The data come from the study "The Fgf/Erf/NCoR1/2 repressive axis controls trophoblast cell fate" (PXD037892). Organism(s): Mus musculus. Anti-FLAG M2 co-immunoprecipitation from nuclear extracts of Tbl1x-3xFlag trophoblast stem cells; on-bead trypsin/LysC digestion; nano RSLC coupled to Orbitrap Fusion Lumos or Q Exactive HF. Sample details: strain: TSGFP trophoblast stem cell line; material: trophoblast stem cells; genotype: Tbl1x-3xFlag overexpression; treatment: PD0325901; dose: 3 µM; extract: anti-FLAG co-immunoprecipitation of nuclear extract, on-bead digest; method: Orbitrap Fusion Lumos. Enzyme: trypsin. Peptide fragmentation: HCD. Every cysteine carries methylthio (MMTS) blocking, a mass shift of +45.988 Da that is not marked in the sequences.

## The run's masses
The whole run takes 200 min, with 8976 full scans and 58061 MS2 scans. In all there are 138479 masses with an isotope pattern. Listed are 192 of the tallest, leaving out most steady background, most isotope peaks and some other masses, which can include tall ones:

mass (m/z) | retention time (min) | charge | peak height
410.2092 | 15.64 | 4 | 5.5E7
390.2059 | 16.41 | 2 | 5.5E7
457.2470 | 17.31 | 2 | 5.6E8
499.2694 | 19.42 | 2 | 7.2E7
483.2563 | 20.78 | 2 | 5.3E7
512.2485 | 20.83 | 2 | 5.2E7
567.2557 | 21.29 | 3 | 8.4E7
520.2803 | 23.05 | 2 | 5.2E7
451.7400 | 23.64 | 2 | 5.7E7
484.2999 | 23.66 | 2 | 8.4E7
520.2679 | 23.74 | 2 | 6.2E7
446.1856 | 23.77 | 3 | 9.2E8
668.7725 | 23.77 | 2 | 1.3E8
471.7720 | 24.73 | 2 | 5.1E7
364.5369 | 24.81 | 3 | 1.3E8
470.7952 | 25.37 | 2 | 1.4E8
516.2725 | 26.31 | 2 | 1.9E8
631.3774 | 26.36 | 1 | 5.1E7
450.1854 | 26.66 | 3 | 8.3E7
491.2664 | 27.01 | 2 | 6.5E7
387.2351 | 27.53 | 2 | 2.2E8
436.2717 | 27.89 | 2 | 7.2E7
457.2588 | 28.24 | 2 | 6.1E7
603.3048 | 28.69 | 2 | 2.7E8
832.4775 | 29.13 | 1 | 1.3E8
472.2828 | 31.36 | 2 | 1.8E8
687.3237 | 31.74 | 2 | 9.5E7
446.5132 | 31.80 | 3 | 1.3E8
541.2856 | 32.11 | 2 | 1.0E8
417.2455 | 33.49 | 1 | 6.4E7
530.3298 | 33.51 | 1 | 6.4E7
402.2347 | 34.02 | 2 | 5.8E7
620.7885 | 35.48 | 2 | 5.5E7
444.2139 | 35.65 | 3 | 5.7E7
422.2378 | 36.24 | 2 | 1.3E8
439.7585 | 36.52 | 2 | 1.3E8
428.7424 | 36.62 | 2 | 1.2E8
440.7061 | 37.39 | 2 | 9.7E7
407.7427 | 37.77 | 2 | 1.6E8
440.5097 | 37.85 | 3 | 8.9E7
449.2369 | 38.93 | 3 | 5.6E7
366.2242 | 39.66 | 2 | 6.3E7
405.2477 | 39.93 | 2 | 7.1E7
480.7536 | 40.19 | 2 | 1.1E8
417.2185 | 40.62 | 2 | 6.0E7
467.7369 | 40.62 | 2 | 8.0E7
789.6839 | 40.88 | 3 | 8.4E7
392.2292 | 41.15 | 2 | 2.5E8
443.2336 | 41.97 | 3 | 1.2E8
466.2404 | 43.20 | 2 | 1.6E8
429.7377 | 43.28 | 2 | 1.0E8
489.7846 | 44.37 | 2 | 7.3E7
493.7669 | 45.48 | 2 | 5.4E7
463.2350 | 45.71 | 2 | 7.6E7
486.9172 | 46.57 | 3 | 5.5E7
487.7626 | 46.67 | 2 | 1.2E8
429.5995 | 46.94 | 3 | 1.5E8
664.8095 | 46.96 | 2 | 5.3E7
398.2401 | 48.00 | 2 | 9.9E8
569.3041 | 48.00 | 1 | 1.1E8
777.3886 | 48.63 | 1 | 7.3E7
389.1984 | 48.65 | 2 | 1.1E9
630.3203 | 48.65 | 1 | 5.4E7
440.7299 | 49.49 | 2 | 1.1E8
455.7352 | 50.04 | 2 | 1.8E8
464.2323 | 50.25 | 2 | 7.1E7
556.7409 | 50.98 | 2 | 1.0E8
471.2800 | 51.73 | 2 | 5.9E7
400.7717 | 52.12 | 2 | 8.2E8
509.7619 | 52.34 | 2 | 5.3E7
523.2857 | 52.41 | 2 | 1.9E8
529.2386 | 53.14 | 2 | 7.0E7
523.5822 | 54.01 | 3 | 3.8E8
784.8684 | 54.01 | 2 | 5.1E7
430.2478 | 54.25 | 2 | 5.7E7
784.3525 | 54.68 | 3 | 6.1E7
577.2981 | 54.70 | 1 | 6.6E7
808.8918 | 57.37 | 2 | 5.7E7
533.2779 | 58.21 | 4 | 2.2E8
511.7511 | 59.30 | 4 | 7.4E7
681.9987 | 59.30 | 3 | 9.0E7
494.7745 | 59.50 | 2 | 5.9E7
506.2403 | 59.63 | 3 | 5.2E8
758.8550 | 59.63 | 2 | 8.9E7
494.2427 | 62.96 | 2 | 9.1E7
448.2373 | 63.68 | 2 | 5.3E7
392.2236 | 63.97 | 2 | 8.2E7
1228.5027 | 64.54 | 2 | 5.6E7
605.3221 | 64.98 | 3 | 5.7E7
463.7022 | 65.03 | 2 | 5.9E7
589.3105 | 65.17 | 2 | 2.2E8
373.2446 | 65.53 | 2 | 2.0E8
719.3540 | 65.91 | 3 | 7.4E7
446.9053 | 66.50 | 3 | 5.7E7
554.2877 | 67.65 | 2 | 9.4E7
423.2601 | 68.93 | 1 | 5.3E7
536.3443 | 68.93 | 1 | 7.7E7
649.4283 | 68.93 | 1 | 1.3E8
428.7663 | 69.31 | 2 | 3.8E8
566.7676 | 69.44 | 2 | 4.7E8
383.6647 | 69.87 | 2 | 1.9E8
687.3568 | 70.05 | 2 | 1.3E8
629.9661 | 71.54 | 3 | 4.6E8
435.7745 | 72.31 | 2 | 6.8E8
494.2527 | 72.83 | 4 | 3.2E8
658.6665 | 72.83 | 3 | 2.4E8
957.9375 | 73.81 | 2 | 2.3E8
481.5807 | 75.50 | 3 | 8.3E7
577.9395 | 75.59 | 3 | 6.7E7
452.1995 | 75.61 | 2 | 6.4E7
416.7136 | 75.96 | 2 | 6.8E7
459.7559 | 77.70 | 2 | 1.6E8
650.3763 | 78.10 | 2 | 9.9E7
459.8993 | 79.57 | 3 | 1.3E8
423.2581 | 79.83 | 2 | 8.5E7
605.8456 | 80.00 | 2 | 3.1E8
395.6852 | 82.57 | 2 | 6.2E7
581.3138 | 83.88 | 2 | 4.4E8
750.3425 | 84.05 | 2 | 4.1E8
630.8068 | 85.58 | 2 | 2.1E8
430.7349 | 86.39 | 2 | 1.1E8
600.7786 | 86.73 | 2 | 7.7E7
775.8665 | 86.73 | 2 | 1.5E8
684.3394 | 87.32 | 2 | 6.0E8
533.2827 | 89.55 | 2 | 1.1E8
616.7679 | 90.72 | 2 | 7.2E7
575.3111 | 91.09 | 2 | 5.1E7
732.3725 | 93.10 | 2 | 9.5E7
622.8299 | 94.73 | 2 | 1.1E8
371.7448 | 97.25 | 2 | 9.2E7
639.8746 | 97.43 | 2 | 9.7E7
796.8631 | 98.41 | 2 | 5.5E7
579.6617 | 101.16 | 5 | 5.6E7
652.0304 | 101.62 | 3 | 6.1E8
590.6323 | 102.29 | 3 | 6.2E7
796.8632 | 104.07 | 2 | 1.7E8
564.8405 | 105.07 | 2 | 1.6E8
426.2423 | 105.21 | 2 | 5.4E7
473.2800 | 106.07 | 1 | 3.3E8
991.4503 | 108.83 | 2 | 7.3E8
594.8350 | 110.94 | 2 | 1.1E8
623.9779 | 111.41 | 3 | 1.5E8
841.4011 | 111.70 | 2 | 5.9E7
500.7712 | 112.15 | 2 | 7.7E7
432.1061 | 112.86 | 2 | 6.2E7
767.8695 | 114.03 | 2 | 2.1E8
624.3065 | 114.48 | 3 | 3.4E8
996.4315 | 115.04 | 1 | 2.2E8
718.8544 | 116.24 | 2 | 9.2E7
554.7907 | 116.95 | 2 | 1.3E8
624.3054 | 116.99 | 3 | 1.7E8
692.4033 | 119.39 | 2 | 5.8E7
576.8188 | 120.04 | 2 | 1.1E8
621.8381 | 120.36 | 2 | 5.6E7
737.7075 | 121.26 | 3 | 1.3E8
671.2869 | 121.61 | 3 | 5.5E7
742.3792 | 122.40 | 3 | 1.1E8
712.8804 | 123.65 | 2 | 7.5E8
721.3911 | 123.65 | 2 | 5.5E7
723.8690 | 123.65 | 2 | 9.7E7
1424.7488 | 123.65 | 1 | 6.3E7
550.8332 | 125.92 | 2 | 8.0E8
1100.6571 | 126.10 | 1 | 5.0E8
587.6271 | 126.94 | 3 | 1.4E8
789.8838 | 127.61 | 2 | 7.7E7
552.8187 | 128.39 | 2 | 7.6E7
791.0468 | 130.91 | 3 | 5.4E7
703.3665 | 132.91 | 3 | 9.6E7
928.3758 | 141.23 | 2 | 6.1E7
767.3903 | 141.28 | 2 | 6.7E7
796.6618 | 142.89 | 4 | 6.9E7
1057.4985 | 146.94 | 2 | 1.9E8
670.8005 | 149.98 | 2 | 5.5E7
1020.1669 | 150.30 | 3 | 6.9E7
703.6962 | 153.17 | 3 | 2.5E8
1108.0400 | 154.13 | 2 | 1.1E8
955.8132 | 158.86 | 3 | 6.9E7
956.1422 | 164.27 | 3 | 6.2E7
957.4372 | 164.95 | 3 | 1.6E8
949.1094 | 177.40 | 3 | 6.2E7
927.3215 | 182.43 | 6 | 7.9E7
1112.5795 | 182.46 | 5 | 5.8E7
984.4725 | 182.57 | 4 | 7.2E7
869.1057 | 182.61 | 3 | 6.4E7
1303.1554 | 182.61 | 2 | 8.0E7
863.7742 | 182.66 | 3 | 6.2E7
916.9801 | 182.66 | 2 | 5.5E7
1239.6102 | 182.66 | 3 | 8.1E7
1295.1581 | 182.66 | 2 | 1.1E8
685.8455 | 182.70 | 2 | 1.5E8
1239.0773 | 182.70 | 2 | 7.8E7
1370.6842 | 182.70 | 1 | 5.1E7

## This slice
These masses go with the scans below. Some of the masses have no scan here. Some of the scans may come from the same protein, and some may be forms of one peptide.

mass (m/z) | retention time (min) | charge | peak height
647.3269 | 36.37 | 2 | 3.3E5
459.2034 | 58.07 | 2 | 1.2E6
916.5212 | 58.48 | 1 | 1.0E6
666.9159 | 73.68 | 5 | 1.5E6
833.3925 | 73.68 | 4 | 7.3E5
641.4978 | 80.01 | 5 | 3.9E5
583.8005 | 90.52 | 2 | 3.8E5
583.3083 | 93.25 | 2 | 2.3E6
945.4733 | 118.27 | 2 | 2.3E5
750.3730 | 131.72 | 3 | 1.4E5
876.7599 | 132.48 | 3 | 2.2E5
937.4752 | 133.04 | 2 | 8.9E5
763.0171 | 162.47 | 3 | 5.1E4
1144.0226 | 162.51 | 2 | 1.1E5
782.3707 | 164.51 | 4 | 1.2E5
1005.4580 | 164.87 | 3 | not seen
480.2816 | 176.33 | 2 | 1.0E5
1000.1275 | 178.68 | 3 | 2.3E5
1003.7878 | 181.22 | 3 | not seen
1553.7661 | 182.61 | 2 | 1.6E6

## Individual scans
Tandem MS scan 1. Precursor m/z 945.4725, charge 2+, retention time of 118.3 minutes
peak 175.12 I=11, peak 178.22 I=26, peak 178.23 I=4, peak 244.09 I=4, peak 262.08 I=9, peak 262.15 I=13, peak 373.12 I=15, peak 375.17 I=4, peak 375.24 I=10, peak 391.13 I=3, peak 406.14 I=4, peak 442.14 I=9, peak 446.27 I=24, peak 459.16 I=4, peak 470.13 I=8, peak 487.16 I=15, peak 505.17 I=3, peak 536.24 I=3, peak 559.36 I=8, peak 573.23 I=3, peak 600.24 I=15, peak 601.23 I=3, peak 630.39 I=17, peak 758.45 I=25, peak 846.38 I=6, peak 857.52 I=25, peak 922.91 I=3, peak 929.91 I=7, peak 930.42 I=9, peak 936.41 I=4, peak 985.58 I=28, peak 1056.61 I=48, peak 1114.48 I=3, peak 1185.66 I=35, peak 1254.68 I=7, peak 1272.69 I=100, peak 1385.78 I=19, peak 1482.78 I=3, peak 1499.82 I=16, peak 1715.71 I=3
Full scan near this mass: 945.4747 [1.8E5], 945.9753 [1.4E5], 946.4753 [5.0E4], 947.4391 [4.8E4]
Peak labels:
mz,ion
175.12,y1 +R
262.15,y2 +S
375.24,y3 +L
446.27,y4 +A
559.36,y5 +L
630.39,y6 +A
758.45,y7 +Q
857.52,y8 +V
985.58,y9 +Q
1056.61,y10 +A
1185.66,y11 +E
1272.69,y12 +S
1385.78,y13 +L
1499.82,y14 +N
244.09,b2 +EN
391.13,b3 +M[Oxidation]
505.17,b4 +N
1254.68,y12-H2O
1482.78,y14-NH3
373.12,b3-H2O
487.16,b4-H2O
600.24,b5-H2O
601.23,b5-NH3
1114.48,b10-H2O
262.08,int NM[Oxidation]
375.17,int M[Oxidation]NL
Possible identities:
#1 ENM[Oxidation]NLSEAQVQALALSR: very strong, 99%

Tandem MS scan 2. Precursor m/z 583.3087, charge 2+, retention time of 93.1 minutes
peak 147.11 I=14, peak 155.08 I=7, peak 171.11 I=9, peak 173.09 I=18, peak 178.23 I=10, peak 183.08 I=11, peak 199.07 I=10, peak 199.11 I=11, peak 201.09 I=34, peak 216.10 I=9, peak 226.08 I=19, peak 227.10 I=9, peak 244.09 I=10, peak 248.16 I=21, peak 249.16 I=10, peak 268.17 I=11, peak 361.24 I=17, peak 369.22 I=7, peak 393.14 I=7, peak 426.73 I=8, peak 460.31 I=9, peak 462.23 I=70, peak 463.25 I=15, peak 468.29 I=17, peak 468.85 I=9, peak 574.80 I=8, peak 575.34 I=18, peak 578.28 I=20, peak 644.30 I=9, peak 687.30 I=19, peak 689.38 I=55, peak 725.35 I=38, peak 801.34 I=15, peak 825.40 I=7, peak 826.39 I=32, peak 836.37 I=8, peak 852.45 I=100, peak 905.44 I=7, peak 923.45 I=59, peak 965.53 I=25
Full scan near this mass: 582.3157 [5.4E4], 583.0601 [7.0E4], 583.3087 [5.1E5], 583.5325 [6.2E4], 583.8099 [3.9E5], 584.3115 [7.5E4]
Peak labels:
mz,ion
147.11,y1 +K
248.16,y2 +T
361.24,y3 +L
460.31,y4 +V
575.34,y5 +D
689.38,y6 +N
852.45,y7 +Y
426.73,y7++
965.53,y8 +I
201.09,b2 +EA
183.08,b2-H2O
173.09,a2
574.80,precursor-NH3++
393.14,int YND
Possible identities:
#1 EAIYNDVLTK: very strong, 99%

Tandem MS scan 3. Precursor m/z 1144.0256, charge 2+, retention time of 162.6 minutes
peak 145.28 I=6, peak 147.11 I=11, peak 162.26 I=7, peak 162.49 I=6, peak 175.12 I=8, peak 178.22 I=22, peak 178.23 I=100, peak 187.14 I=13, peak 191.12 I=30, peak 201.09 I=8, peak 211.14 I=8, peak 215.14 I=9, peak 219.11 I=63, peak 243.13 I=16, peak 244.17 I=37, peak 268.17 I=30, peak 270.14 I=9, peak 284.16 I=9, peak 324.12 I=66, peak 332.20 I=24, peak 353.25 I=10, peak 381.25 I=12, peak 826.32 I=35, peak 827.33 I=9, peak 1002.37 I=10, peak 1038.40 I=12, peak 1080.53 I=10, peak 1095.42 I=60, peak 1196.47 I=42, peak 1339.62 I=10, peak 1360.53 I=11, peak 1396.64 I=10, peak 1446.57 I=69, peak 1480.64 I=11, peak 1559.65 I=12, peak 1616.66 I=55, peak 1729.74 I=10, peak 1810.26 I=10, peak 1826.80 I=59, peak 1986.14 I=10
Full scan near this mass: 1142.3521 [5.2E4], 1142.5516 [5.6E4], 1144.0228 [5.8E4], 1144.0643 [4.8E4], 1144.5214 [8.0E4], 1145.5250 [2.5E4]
Peak labels:
mz,ion
175.12,y1 +R
324.12,y2 +C
826.32,y7
1038.40,y9 +PD
1095.42,y10 +G
1196.47,y11 +T
1446.57,y13 +SY
1559.65,y14 +L
1616.66,y15 +G
1729.74,y16 +L
1826.80,y17 +P
219.11,b2 +AF
332.20,b3 +L
191.12,a2
211.14,int PL
215.14,int LE-CO
243.13,int LE
268.17,int PLG
381.25,int PLGL
Possible identities:
#1 AFLEPLGLSYTGPDNSSVDCR: very strong, 99%

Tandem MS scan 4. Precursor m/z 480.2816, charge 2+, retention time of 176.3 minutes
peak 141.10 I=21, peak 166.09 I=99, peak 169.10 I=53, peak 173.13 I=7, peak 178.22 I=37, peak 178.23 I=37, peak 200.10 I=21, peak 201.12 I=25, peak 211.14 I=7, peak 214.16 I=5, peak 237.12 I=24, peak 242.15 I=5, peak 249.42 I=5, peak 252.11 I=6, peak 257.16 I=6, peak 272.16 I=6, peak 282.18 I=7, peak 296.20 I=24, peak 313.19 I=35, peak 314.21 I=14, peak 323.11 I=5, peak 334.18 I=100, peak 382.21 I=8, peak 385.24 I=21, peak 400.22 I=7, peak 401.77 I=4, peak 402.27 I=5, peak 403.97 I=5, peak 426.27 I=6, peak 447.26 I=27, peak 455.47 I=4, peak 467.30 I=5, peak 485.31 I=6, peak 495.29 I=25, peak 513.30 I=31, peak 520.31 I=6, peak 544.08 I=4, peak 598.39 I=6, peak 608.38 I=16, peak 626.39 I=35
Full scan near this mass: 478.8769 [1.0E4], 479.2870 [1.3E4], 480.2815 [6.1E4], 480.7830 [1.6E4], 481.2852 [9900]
Peak labels:
mz,ion
166.09,y1 +F
237.12,y2 +A
334.18,y3 +P
447.26,y4 +L
201.12,b2 +LS
314.21,b3 +L
385.24,b4 +A
513.30,b5 +Q
626.39,b6 +L
296.20,b3-H2O
495.29,b5-H2O
608.38,b6-H2O
173.13,a2
485.31,a5
598.39,a6
141.10,int PA-CO
169.10,int PA
200.10,int AQ
211.14,int LP
214.16,int QL-CO
242.15,int QL
272.16,int SLA
282.18,int LPA
313.19,int LAQ
400.22,int SLAQ
426.27,int LAQL
Possible identities:
#1 LSLAQLPAF: very strong, 99%

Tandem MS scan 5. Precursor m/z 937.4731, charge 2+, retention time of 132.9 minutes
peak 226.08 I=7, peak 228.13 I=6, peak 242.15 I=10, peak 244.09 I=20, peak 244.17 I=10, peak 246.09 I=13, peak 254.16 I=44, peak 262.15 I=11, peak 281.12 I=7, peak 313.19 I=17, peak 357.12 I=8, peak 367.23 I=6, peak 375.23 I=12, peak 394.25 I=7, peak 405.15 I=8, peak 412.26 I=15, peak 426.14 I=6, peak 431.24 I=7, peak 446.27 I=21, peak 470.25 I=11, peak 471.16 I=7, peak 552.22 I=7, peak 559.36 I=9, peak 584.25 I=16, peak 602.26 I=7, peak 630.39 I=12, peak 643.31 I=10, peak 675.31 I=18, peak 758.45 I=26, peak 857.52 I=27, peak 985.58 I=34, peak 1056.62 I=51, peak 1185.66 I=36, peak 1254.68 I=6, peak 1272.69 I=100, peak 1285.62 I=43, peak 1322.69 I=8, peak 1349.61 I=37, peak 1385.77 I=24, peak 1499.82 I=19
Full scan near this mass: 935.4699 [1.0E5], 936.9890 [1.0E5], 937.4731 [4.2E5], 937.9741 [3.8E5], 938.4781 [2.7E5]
Compared with scan 1, the neutral mass is about 16.00 Da lighter. Shared peaks include scan 1's y7, y8, y9, y10, y11, y12, y13 and y14.
Peak labels:
mz,ion
262.15,y2 +SR
375.23,y3 +L
446.27,y4 +A
559.36,y5 +L
630.39,y6 +A
758.45,y7 +Q
857.52,y8 +V
985.58,y9 +Q
1056.62,y10 +A
1185.66,y11 +E
1272.69,y12 +S
1385.77,y13 +L
1499.82,y14 +N
244.09,b2 +EN
602.26,b5 +MNL
1254.68,y12-H2O
226.08,b2-H2O
357.12,b3-H2O
471.16,b4-H2O
584.25,b5-H2O
228.13,int NL
246.09,int NM
313.19,int QAL
412.26,int VQAL
Possible identities:
#1 ENMNLSEAQVQALALSR: very strong, 99%

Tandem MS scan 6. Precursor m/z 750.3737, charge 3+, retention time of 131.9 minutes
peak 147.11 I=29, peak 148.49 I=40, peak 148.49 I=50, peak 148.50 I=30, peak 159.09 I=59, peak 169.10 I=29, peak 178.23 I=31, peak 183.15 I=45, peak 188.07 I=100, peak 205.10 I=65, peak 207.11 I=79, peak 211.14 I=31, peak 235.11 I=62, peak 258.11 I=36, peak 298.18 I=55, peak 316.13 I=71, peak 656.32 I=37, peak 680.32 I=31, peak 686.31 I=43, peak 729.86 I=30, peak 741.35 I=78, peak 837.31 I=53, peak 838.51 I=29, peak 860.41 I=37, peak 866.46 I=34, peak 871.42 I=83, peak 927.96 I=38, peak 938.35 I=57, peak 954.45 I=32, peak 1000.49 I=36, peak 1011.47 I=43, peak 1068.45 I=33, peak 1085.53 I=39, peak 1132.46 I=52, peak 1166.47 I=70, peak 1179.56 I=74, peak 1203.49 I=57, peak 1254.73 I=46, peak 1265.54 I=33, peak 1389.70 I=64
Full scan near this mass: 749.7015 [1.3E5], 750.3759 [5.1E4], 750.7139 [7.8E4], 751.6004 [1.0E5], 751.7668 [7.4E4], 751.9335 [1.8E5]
Peak labels:
mz,ion
205.10,y1 +W
860.41,y7
954.45,b9
1011.47,b10 +G
1179.56,b12 +PA
1389.70,b14 +PL
316.13,y2-H2O
680.32,b7-NH3
298.18,int PIS
656.32,int PISTQE
159.09,imm(W)
Possible identities:
#1 AAAEKPEEQGPAPLPISTQEW: strong, 90%

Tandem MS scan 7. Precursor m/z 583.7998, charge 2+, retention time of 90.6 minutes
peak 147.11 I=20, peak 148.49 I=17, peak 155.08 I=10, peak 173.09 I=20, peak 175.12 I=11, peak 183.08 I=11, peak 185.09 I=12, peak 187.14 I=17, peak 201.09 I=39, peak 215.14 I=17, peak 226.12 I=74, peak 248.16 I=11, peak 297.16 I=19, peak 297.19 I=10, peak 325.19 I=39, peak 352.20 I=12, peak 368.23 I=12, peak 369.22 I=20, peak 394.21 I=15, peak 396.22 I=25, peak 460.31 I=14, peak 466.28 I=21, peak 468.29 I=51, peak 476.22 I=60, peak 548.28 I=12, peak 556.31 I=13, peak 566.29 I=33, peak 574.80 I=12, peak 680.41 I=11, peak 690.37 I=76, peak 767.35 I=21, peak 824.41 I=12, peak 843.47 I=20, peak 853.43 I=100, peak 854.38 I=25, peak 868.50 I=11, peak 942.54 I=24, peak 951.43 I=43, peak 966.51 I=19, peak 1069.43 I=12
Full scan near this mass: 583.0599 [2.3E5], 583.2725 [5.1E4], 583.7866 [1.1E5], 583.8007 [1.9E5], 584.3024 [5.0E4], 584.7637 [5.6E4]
Against scan 2, this peptide measures about 0.98 Da heavier. Recurring here: that scan's b2, y1, y2 and y4. Shifted by that mass: that scan's y6 to 690.37, y7 to 853.43, y8 to 966.51.
Peak labels:
mz,ion
147.11,y1 +K
248.16,y2 +T
460.31,y4 +VL
690.37,y6 +N[Deamidated]D
853.43,y7 +Y
966.51,y8 +I
201.09,b2 +EA
183.08,b2-H2O
173.09,a2
574.80,precursor-H2O++
Possible identities:
#1 EAIYN[Deamidated]DVLTK: strong, 95%

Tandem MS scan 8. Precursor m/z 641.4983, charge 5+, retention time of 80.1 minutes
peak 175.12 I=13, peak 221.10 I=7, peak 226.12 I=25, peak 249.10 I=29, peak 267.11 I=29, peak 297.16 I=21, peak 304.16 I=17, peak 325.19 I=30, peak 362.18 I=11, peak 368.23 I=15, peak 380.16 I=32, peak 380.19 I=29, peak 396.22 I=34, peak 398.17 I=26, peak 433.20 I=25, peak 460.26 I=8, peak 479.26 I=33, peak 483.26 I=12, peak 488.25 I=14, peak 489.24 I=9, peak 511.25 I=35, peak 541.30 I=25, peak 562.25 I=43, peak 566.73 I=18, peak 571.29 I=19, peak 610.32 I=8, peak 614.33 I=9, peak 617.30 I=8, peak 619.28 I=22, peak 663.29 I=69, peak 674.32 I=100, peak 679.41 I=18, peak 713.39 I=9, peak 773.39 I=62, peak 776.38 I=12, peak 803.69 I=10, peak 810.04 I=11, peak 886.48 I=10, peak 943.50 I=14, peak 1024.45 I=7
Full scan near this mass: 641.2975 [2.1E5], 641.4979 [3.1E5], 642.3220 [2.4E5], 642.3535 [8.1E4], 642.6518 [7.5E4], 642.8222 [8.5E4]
Peak labels:
mz,ion
175.12,y1 +R
304.16,y2 +E
433.20,y3 +E
562.25,y4 +E
663.29,y5 +T
776.38,y6 +L
267.11,b2 +EH
380.19,b3 +I
479.26,b4 +V
249.10,b2-H2O
362.18,b3-H2O
Possible identities:
#1 EHIVGYHEHDSLLDHKEEEELTEEER picked at isotope +1: strong, 90%

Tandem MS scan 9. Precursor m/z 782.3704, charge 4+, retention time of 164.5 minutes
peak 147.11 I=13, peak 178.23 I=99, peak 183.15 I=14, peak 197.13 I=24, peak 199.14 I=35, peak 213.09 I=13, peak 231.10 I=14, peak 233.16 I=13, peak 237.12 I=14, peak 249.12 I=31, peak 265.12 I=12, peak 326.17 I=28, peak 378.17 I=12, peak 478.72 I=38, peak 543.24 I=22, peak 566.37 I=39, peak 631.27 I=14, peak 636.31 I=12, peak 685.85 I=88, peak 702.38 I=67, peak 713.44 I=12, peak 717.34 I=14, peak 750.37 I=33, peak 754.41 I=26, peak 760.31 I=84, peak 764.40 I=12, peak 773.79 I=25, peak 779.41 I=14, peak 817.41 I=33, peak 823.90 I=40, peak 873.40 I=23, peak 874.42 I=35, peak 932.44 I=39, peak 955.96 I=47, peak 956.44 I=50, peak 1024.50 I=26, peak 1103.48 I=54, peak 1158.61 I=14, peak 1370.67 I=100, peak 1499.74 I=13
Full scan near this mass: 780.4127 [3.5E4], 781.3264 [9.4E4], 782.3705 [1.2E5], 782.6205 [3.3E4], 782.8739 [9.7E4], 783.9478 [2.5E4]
Peak labels:
mz,ion
147.11,y1 +K
702.38,y6
817.41,y7 +D
932.44,y8 +D
1158.61,y10 +LL
1370.67,y12 +PD
685.85,y12++
1499.74,y13 +E
750.37,y13++
823.90,y14++ +F
874.42,y15++ +T
955.96,y16++ +Y
631.27,b5
760.31,b6 +E
873.40,b7 +L
1103.48,b9 +TE
956.44,b8-H2O
478.72,b8-H2O++
543.24,b9-H2O++
213.09,int PD
231.10,int TE
237.12,int YT-CO
249.12,int FT
265.12,int YT
326.17,int PDL
378.17,int TFE
Possible identities:
#1 HFTMNELTELYTFEPDLLDDPNSEKK: very strong, 99%

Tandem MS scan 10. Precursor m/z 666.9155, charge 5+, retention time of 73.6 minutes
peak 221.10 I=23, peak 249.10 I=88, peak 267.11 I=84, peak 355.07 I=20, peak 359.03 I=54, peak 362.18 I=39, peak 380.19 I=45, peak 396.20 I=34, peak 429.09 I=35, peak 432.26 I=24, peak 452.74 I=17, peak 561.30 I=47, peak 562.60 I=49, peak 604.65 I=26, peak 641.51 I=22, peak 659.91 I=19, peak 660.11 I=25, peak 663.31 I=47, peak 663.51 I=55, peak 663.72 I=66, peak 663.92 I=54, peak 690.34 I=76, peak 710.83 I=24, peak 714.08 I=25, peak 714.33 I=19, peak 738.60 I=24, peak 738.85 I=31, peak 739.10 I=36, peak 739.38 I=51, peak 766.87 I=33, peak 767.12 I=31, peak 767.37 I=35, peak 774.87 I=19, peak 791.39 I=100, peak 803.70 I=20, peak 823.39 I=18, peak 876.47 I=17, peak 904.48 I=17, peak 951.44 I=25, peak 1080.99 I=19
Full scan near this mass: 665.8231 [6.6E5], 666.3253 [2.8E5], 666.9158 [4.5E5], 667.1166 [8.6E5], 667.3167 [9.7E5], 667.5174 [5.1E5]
Peak labels:
mz,ion
432.26,y3 +ERK
561.30,y4 +E
690.34,y5 +E
791.39,y6 +T
396.20,y6++
904.48,y7 +L
452.74,y7++
710.83,y11++
774.87,y12++ +K
562.60,y13+++ +H
951.44,y23+++
267.11,b2 +EH
380.19,b3 +I
823.39,b14++
249.10,b2-H2O
362.18,b3-H2O
663.31,precursor-H2O^5
663.51,precursor-NH3^5
663.72,precursor-NH3^5 isotope
663.92,precursor-NH3^5 2nd isotope
Possible identities:
#1 EHIVGYHEHDSLLDHKEEEELTEEERK: strong, 90%

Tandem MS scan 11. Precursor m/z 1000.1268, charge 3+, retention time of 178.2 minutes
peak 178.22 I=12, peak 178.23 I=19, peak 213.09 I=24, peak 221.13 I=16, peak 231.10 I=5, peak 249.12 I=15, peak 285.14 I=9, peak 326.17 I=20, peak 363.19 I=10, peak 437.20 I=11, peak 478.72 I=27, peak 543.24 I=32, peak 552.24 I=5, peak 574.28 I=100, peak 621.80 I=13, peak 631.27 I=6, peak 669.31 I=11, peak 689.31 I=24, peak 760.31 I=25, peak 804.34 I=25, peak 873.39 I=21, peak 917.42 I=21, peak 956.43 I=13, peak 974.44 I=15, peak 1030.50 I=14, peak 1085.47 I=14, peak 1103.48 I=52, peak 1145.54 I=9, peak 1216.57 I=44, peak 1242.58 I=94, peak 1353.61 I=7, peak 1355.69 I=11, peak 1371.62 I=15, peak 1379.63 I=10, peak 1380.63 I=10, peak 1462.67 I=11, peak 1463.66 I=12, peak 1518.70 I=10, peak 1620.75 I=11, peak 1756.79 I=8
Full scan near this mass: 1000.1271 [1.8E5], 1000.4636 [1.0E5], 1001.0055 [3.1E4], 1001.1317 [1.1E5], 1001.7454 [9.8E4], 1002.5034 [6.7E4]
Relative to scan 9, this peptide measures about 128.09 Da lighter. Shared peaks include scan 9's b5, b6, b7 and b9. Moved by the same mass: scan 9's y6 to 574.28 (y5 here), y7 to 689.31 (y6 here), y8 to 804.34 (y7 here), y10 to 1030.50 (y9 here), y12 to 1242.58 (y11 here).
Peak labels:
mz,ion
363.19,y3 +SEK
574.28,y5 +PN
689.31,y6 +D
804.34,y7 +D
917.42,y8 +L
1030.50,y9 +L
1145.54,y10 +D
1242.58,y11 +P
621.80,y11++
1371.62,y12 +E
1518.70,y13 +F
285.14,b2 +HF
631.27,b5 +TMN
760.31,b6 +E
873.39,b7 +L
437.20,b7++
974.44,b8 +T
1103.48,b9 +E
552.24,b9++
1216.57,b10 +L
1379.63,b11 +Y
1756.79,b14 +TFE
1353.61,y12-H2O
956.43,b8-H2O
478.72,b8-H2O++
1085.47,b9-H2O
543.24,b9-H2O++
1462.67,b12-H2O
1463.66,b12-NH3
213.09,int PD
221.13,int FT-CO
231.10,int TE
249.12,int FT
326.17,int PDL
669.31,int PDLLDD
1380.63,b11 isotope
Possible identities:
#1 HFTMNELTELYTFEPDLLDDPNSEK: very strong, 99%

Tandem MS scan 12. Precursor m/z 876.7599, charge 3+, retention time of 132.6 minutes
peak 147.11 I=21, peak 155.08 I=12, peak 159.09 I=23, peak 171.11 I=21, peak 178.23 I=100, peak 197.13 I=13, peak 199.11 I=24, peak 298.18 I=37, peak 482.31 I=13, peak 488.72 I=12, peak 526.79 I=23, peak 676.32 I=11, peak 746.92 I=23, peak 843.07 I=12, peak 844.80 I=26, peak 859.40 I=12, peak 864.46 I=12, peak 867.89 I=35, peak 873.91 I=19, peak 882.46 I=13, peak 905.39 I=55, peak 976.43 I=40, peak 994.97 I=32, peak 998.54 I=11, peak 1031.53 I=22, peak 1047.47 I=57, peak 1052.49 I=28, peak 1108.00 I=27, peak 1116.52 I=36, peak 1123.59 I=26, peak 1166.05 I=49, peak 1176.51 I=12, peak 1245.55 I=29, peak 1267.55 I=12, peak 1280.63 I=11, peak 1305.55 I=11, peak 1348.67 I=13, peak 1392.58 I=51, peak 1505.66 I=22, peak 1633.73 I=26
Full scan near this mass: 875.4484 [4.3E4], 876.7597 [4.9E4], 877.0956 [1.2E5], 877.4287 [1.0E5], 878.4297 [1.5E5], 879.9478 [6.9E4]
Peak labels:
mz,ion
147.11,y1 +K
676.32,y5
905.39,y8 +GGD
976.43,y9 +A
488.72,y9++
1047.47,y10 +A
1176.51,y11 +E
1305.55,y12 +E
1392.58,y13 +S
1505.66,y14 +L
1633.73,y16 +GA
873.91,y17++ +L
994.97,y19++ +LE
1052.49,y20++ +D
1116.52,y21++ +Q
1166.05,y22++ +V
843.07,y24+++ +PV
199.11,b2 +TP
298.18,b3 +V
882.46,b8
1123.59,b11 +LGA
1108.00,y21-NH3++
171.11,a2
197.13,int PV
Possible identities:
#1 TPVVQDLELGALSEEAAGGDEDREK: very strong, 99%

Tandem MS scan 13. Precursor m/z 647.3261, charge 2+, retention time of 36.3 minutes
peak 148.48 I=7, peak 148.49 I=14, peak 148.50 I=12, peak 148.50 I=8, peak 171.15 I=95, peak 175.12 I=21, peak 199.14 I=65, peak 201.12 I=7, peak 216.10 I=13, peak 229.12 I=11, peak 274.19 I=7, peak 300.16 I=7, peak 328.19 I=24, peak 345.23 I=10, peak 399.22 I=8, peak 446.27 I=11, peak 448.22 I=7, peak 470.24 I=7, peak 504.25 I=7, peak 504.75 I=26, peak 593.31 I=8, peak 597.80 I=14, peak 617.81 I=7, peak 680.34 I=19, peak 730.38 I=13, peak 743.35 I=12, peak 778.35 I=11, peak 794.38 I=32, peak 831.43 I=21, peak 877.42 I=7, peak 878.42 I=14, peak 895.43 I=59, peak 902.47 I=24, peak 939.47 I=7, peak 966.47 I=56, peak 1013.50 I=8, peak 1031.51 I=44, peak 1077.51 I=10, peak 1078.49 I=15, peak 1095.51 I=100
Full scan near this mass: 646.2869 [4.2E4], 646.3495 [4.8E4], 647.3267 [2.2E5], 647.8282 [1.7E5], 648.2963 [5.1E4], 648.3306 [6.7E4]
Peak labels:
mz,ion
175.12,y1 +R
274.19,y2 +V
345.23,y3 +A
446.27,y4 +T
593.31,y5 +M[Oxidation]
680.34,y6 +S
794.38,y7 +N
895.43,y8 +T
448.22,y8++
966.47,y9 +A
1095.51,y10 +E
199.14,b2 +VV
328.19,b3 +E
399.22,b4 +A
730.38,y7-CH4SO
831.43,y8-CH4SO
877.42,y8-H2O
902.47,y9-CH4SO
1031.51,y10-CH4SO
1078.49,y10-NH3
171.15,a2
201.12,int VE-CO
216.10,int TN
229.12,int VE
300.16,int VEA
Possible identities:
#1 VVEATNSM[Oxidation]TAVR: very strong, 99%

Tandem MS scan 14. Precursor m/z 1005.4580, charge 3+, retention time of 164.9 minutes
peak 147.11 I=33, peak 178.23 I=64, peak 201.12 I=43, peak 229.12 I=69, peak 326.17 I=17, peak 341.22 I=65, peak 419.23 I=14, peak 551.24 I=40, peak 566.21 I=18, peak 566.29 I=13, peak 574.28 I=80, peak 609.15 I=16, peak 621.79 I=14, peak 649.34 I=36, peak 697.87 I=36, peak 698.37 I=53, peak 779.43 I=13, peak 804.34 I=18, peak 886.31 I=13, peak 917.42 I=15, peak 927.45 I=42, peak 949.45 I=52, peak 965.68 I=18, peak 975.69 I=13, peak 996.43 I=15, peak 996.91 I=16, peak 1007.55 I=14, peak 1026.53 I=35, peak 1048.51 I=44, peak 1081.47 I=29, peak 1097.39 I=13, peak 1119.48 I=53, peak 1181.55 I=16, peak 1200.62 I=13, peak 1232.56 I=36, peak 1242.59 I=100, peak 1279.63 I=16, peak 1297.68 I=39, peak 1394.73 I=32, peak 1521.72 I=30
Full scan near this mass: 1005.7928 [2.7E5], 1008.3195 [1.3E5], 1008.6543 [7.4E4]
Against scan 11, this peptide measures about 15.99 Da heavier. The peaks in common include scan 11's y5, y7, y8, y11 and y11++. Shifted by that mass: that scan's b9 to 1119.48, b10 to 1232.56.
Peak labels:
mz,ion
147.11,y1 +K
574.28,y5
804.34,y7 +DD
917.42,y8 +L
1242.59,y11 +PDL
621.79,y11++
1119.48,b9
1232.56,b10 +L
551.24,b9-H2O++
326.17,int PDL
Possible identities:
#1 HFTM[Oxidation]NELTELYTFEPDLLDDPNSEK: strong, 90%

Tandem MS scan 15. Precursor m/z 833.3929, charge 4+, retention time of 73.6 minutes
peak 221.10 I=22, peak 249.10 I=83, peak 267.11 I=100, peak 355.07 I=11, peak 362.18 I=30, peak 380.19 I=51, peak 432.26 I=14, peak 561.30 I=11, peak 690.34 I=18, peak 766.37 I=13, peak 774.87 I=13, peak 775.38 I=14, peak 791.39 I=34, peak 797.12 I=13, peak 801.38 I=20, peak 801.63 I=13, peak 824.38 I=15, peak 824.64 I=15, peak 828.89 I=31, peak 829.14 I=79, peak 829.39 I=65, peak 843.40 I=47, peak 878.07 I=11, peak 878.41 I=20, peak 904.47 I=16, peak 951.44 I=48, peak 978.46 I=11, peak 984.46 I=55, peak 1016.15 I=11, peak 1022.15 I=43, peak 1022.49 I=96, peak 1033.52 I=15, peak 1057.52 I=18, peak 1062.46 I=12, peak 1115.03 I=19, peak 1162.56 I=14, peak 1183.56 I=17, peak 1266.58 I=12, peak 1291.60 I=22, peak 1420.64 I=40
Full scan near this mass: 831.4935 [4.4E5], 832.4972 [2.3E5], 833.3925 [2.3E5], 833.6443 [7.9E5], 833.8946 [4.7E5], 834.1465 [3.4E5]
Same neutral mass as scan 10, in a different charge state and at about the same time. Shared peaks include scan 10's b3, y3, y4, y5, y6, y7, y12++ and y23+++.
Peak labels:
mz,ion
432.26,y3 +ERK
561.30,y4 +E
690.34,y5 +E
791.39,y6 +T
904.47,y7 +L
1033.52,y8 +E
1162.56,y9 +E
1291.60,y10 +E
1420.64,y11 +E
774.87,y12++ +K
843.40,y13++ +H
1057.52,y17++
1115.03,y18++ +D
1183.56,y19++ +H
878.07,y21+++ +HE
951.44,y23+++ +GY
984.46,y24+++ +V
1022.15,y25+++ +I
267.11,b2 +EH
380.19,b3 +I
249.10,b2-H2O
362.18,b3-H2O
828.89,precursor-H2O++++
829.14,precursor-NH3++++
775.38,y12++ isotope
829.39,precursor-NH3++++ isotope
878.41,y21+++ isotope
1022.49,y25+++ isotope
Possible identities:
#1 EHIVGYHEHDSLLDHKEEEELTEEERK: very strong, 99%

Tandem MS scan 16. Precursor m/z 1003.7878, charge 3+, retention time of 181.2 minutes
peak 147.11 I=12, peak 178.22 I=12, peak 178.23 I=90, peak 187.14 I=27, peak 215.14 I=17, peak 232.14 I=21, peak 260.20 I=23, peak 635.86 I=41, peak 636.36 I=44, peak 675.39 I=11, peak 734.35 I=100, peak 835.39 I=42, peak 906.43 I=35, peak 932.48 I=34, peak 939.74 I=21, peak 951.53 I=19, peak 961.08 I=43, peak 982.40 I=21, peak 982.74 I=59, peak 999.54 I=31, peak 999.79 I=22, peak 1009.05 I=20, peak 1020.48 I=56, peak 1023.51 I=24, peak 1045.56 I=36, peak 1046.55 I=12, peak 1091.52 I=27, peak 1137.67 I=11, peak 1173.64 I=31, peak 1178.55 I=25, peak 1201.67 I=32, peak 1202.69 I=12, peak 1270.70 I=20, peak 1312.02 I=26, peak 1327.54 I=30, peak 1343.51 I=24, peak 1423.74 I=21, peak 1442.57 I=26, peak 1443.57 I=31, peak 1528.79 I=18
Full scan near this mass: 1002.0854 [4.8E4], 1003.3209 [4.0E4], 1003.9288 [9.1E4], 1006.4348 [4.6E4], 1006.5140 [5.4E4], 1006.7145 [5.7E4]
Peak labels:
mz,ion
232.14,y2 +GR
734.35,y6
835.39,y7 +T
906.43,y8 +A
1020.48,y9 +N
1091.52,y10 +A
1178.55,y11 +S
1327.54,y12 +C
1442.57,y13 +D
215.14,a2
1443.57,y13 isotope
Possible identities:
#1 LEKPNEGYLEFFVDCSANATPEFEGR picked at isotope +1: strong, 90%

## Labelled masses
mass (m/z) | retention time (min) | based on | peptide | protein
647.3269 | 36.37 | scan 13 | VVEATNSM[Oxidation]TAVR | Atrx
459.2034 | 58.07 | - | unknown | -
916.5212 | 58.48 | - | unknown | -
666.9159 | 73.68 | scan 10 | EHIVGYHEHDSLLDHKEEEELTEEERK | Atrx
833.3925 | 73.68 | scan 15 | EHIVGYHEHDSLLDHKEEEELTEEERK | Atrx
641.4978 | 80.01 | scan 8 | EHIVGYHEHDSLLDHKEEEELTEEER picked at isotope +1 | Atrx
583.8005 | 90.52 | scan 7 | EAIYN[Deamidated]DVLTK | Atrx
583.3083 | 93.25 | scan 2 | EAIYNDVLTK | Atrx
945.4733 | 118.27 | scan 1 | ENM[Oxidation]NLSEAQVQALALSR | Atrx
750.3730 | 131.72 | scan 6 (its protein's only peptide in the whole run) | AAAEKPEEQGPAPLPISTQEW | Sinhcaf (rests on one peptide)
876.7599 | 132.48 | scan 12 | TPVVQDLELGALSEEAAGGDEDREK | Myo9b
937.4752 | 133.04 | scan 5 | ENMNLSEAQVQALALSR | Atrx
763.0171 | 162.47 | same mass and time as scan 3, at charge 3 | AFLEPLGLSYTGPDNSSVDCR | Leng8
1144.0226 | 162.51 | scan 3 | AFLEPLGLSYTGPDNSSVDCR | Leng8
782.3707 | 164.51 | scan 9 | HFTMNELTELYTFEPDLLDDPNSEKK | Atrx
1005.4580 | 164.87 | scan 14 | HFTM[Oxidation]NELTELYTFEPDLLDDPNSEK | Atrx
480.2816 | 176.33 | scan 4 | LSLAQLPAF | Leng8
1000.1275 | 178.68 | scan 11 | HFTMNELTELYTFEPDLLDDPNSEK | Atrx
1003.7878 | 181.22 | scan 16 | LEKPNEGYLEFFVDCSANATPEFEGR picked at isotope +1 | Exosc7
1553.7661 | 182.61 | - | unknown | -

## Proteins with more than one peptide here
- Scans 1, 2, 5, 7, 8, 9, 10, 11, 13, 14 and 15: 7 peptides of Transcriptional regulator ATRX (Atrx, Q61687). These scans cover residues 2181-2206, 2229-2255, 2318-2329, 2343-2359 and 2371-2380 of its 2476 residues.
- Scans 3 and 4: 2 peptides of Leukocyte receptor cluster (LRC) member 8 (Leng8, D3YWS8). These scans cover residues 772-801 of its 801 residues.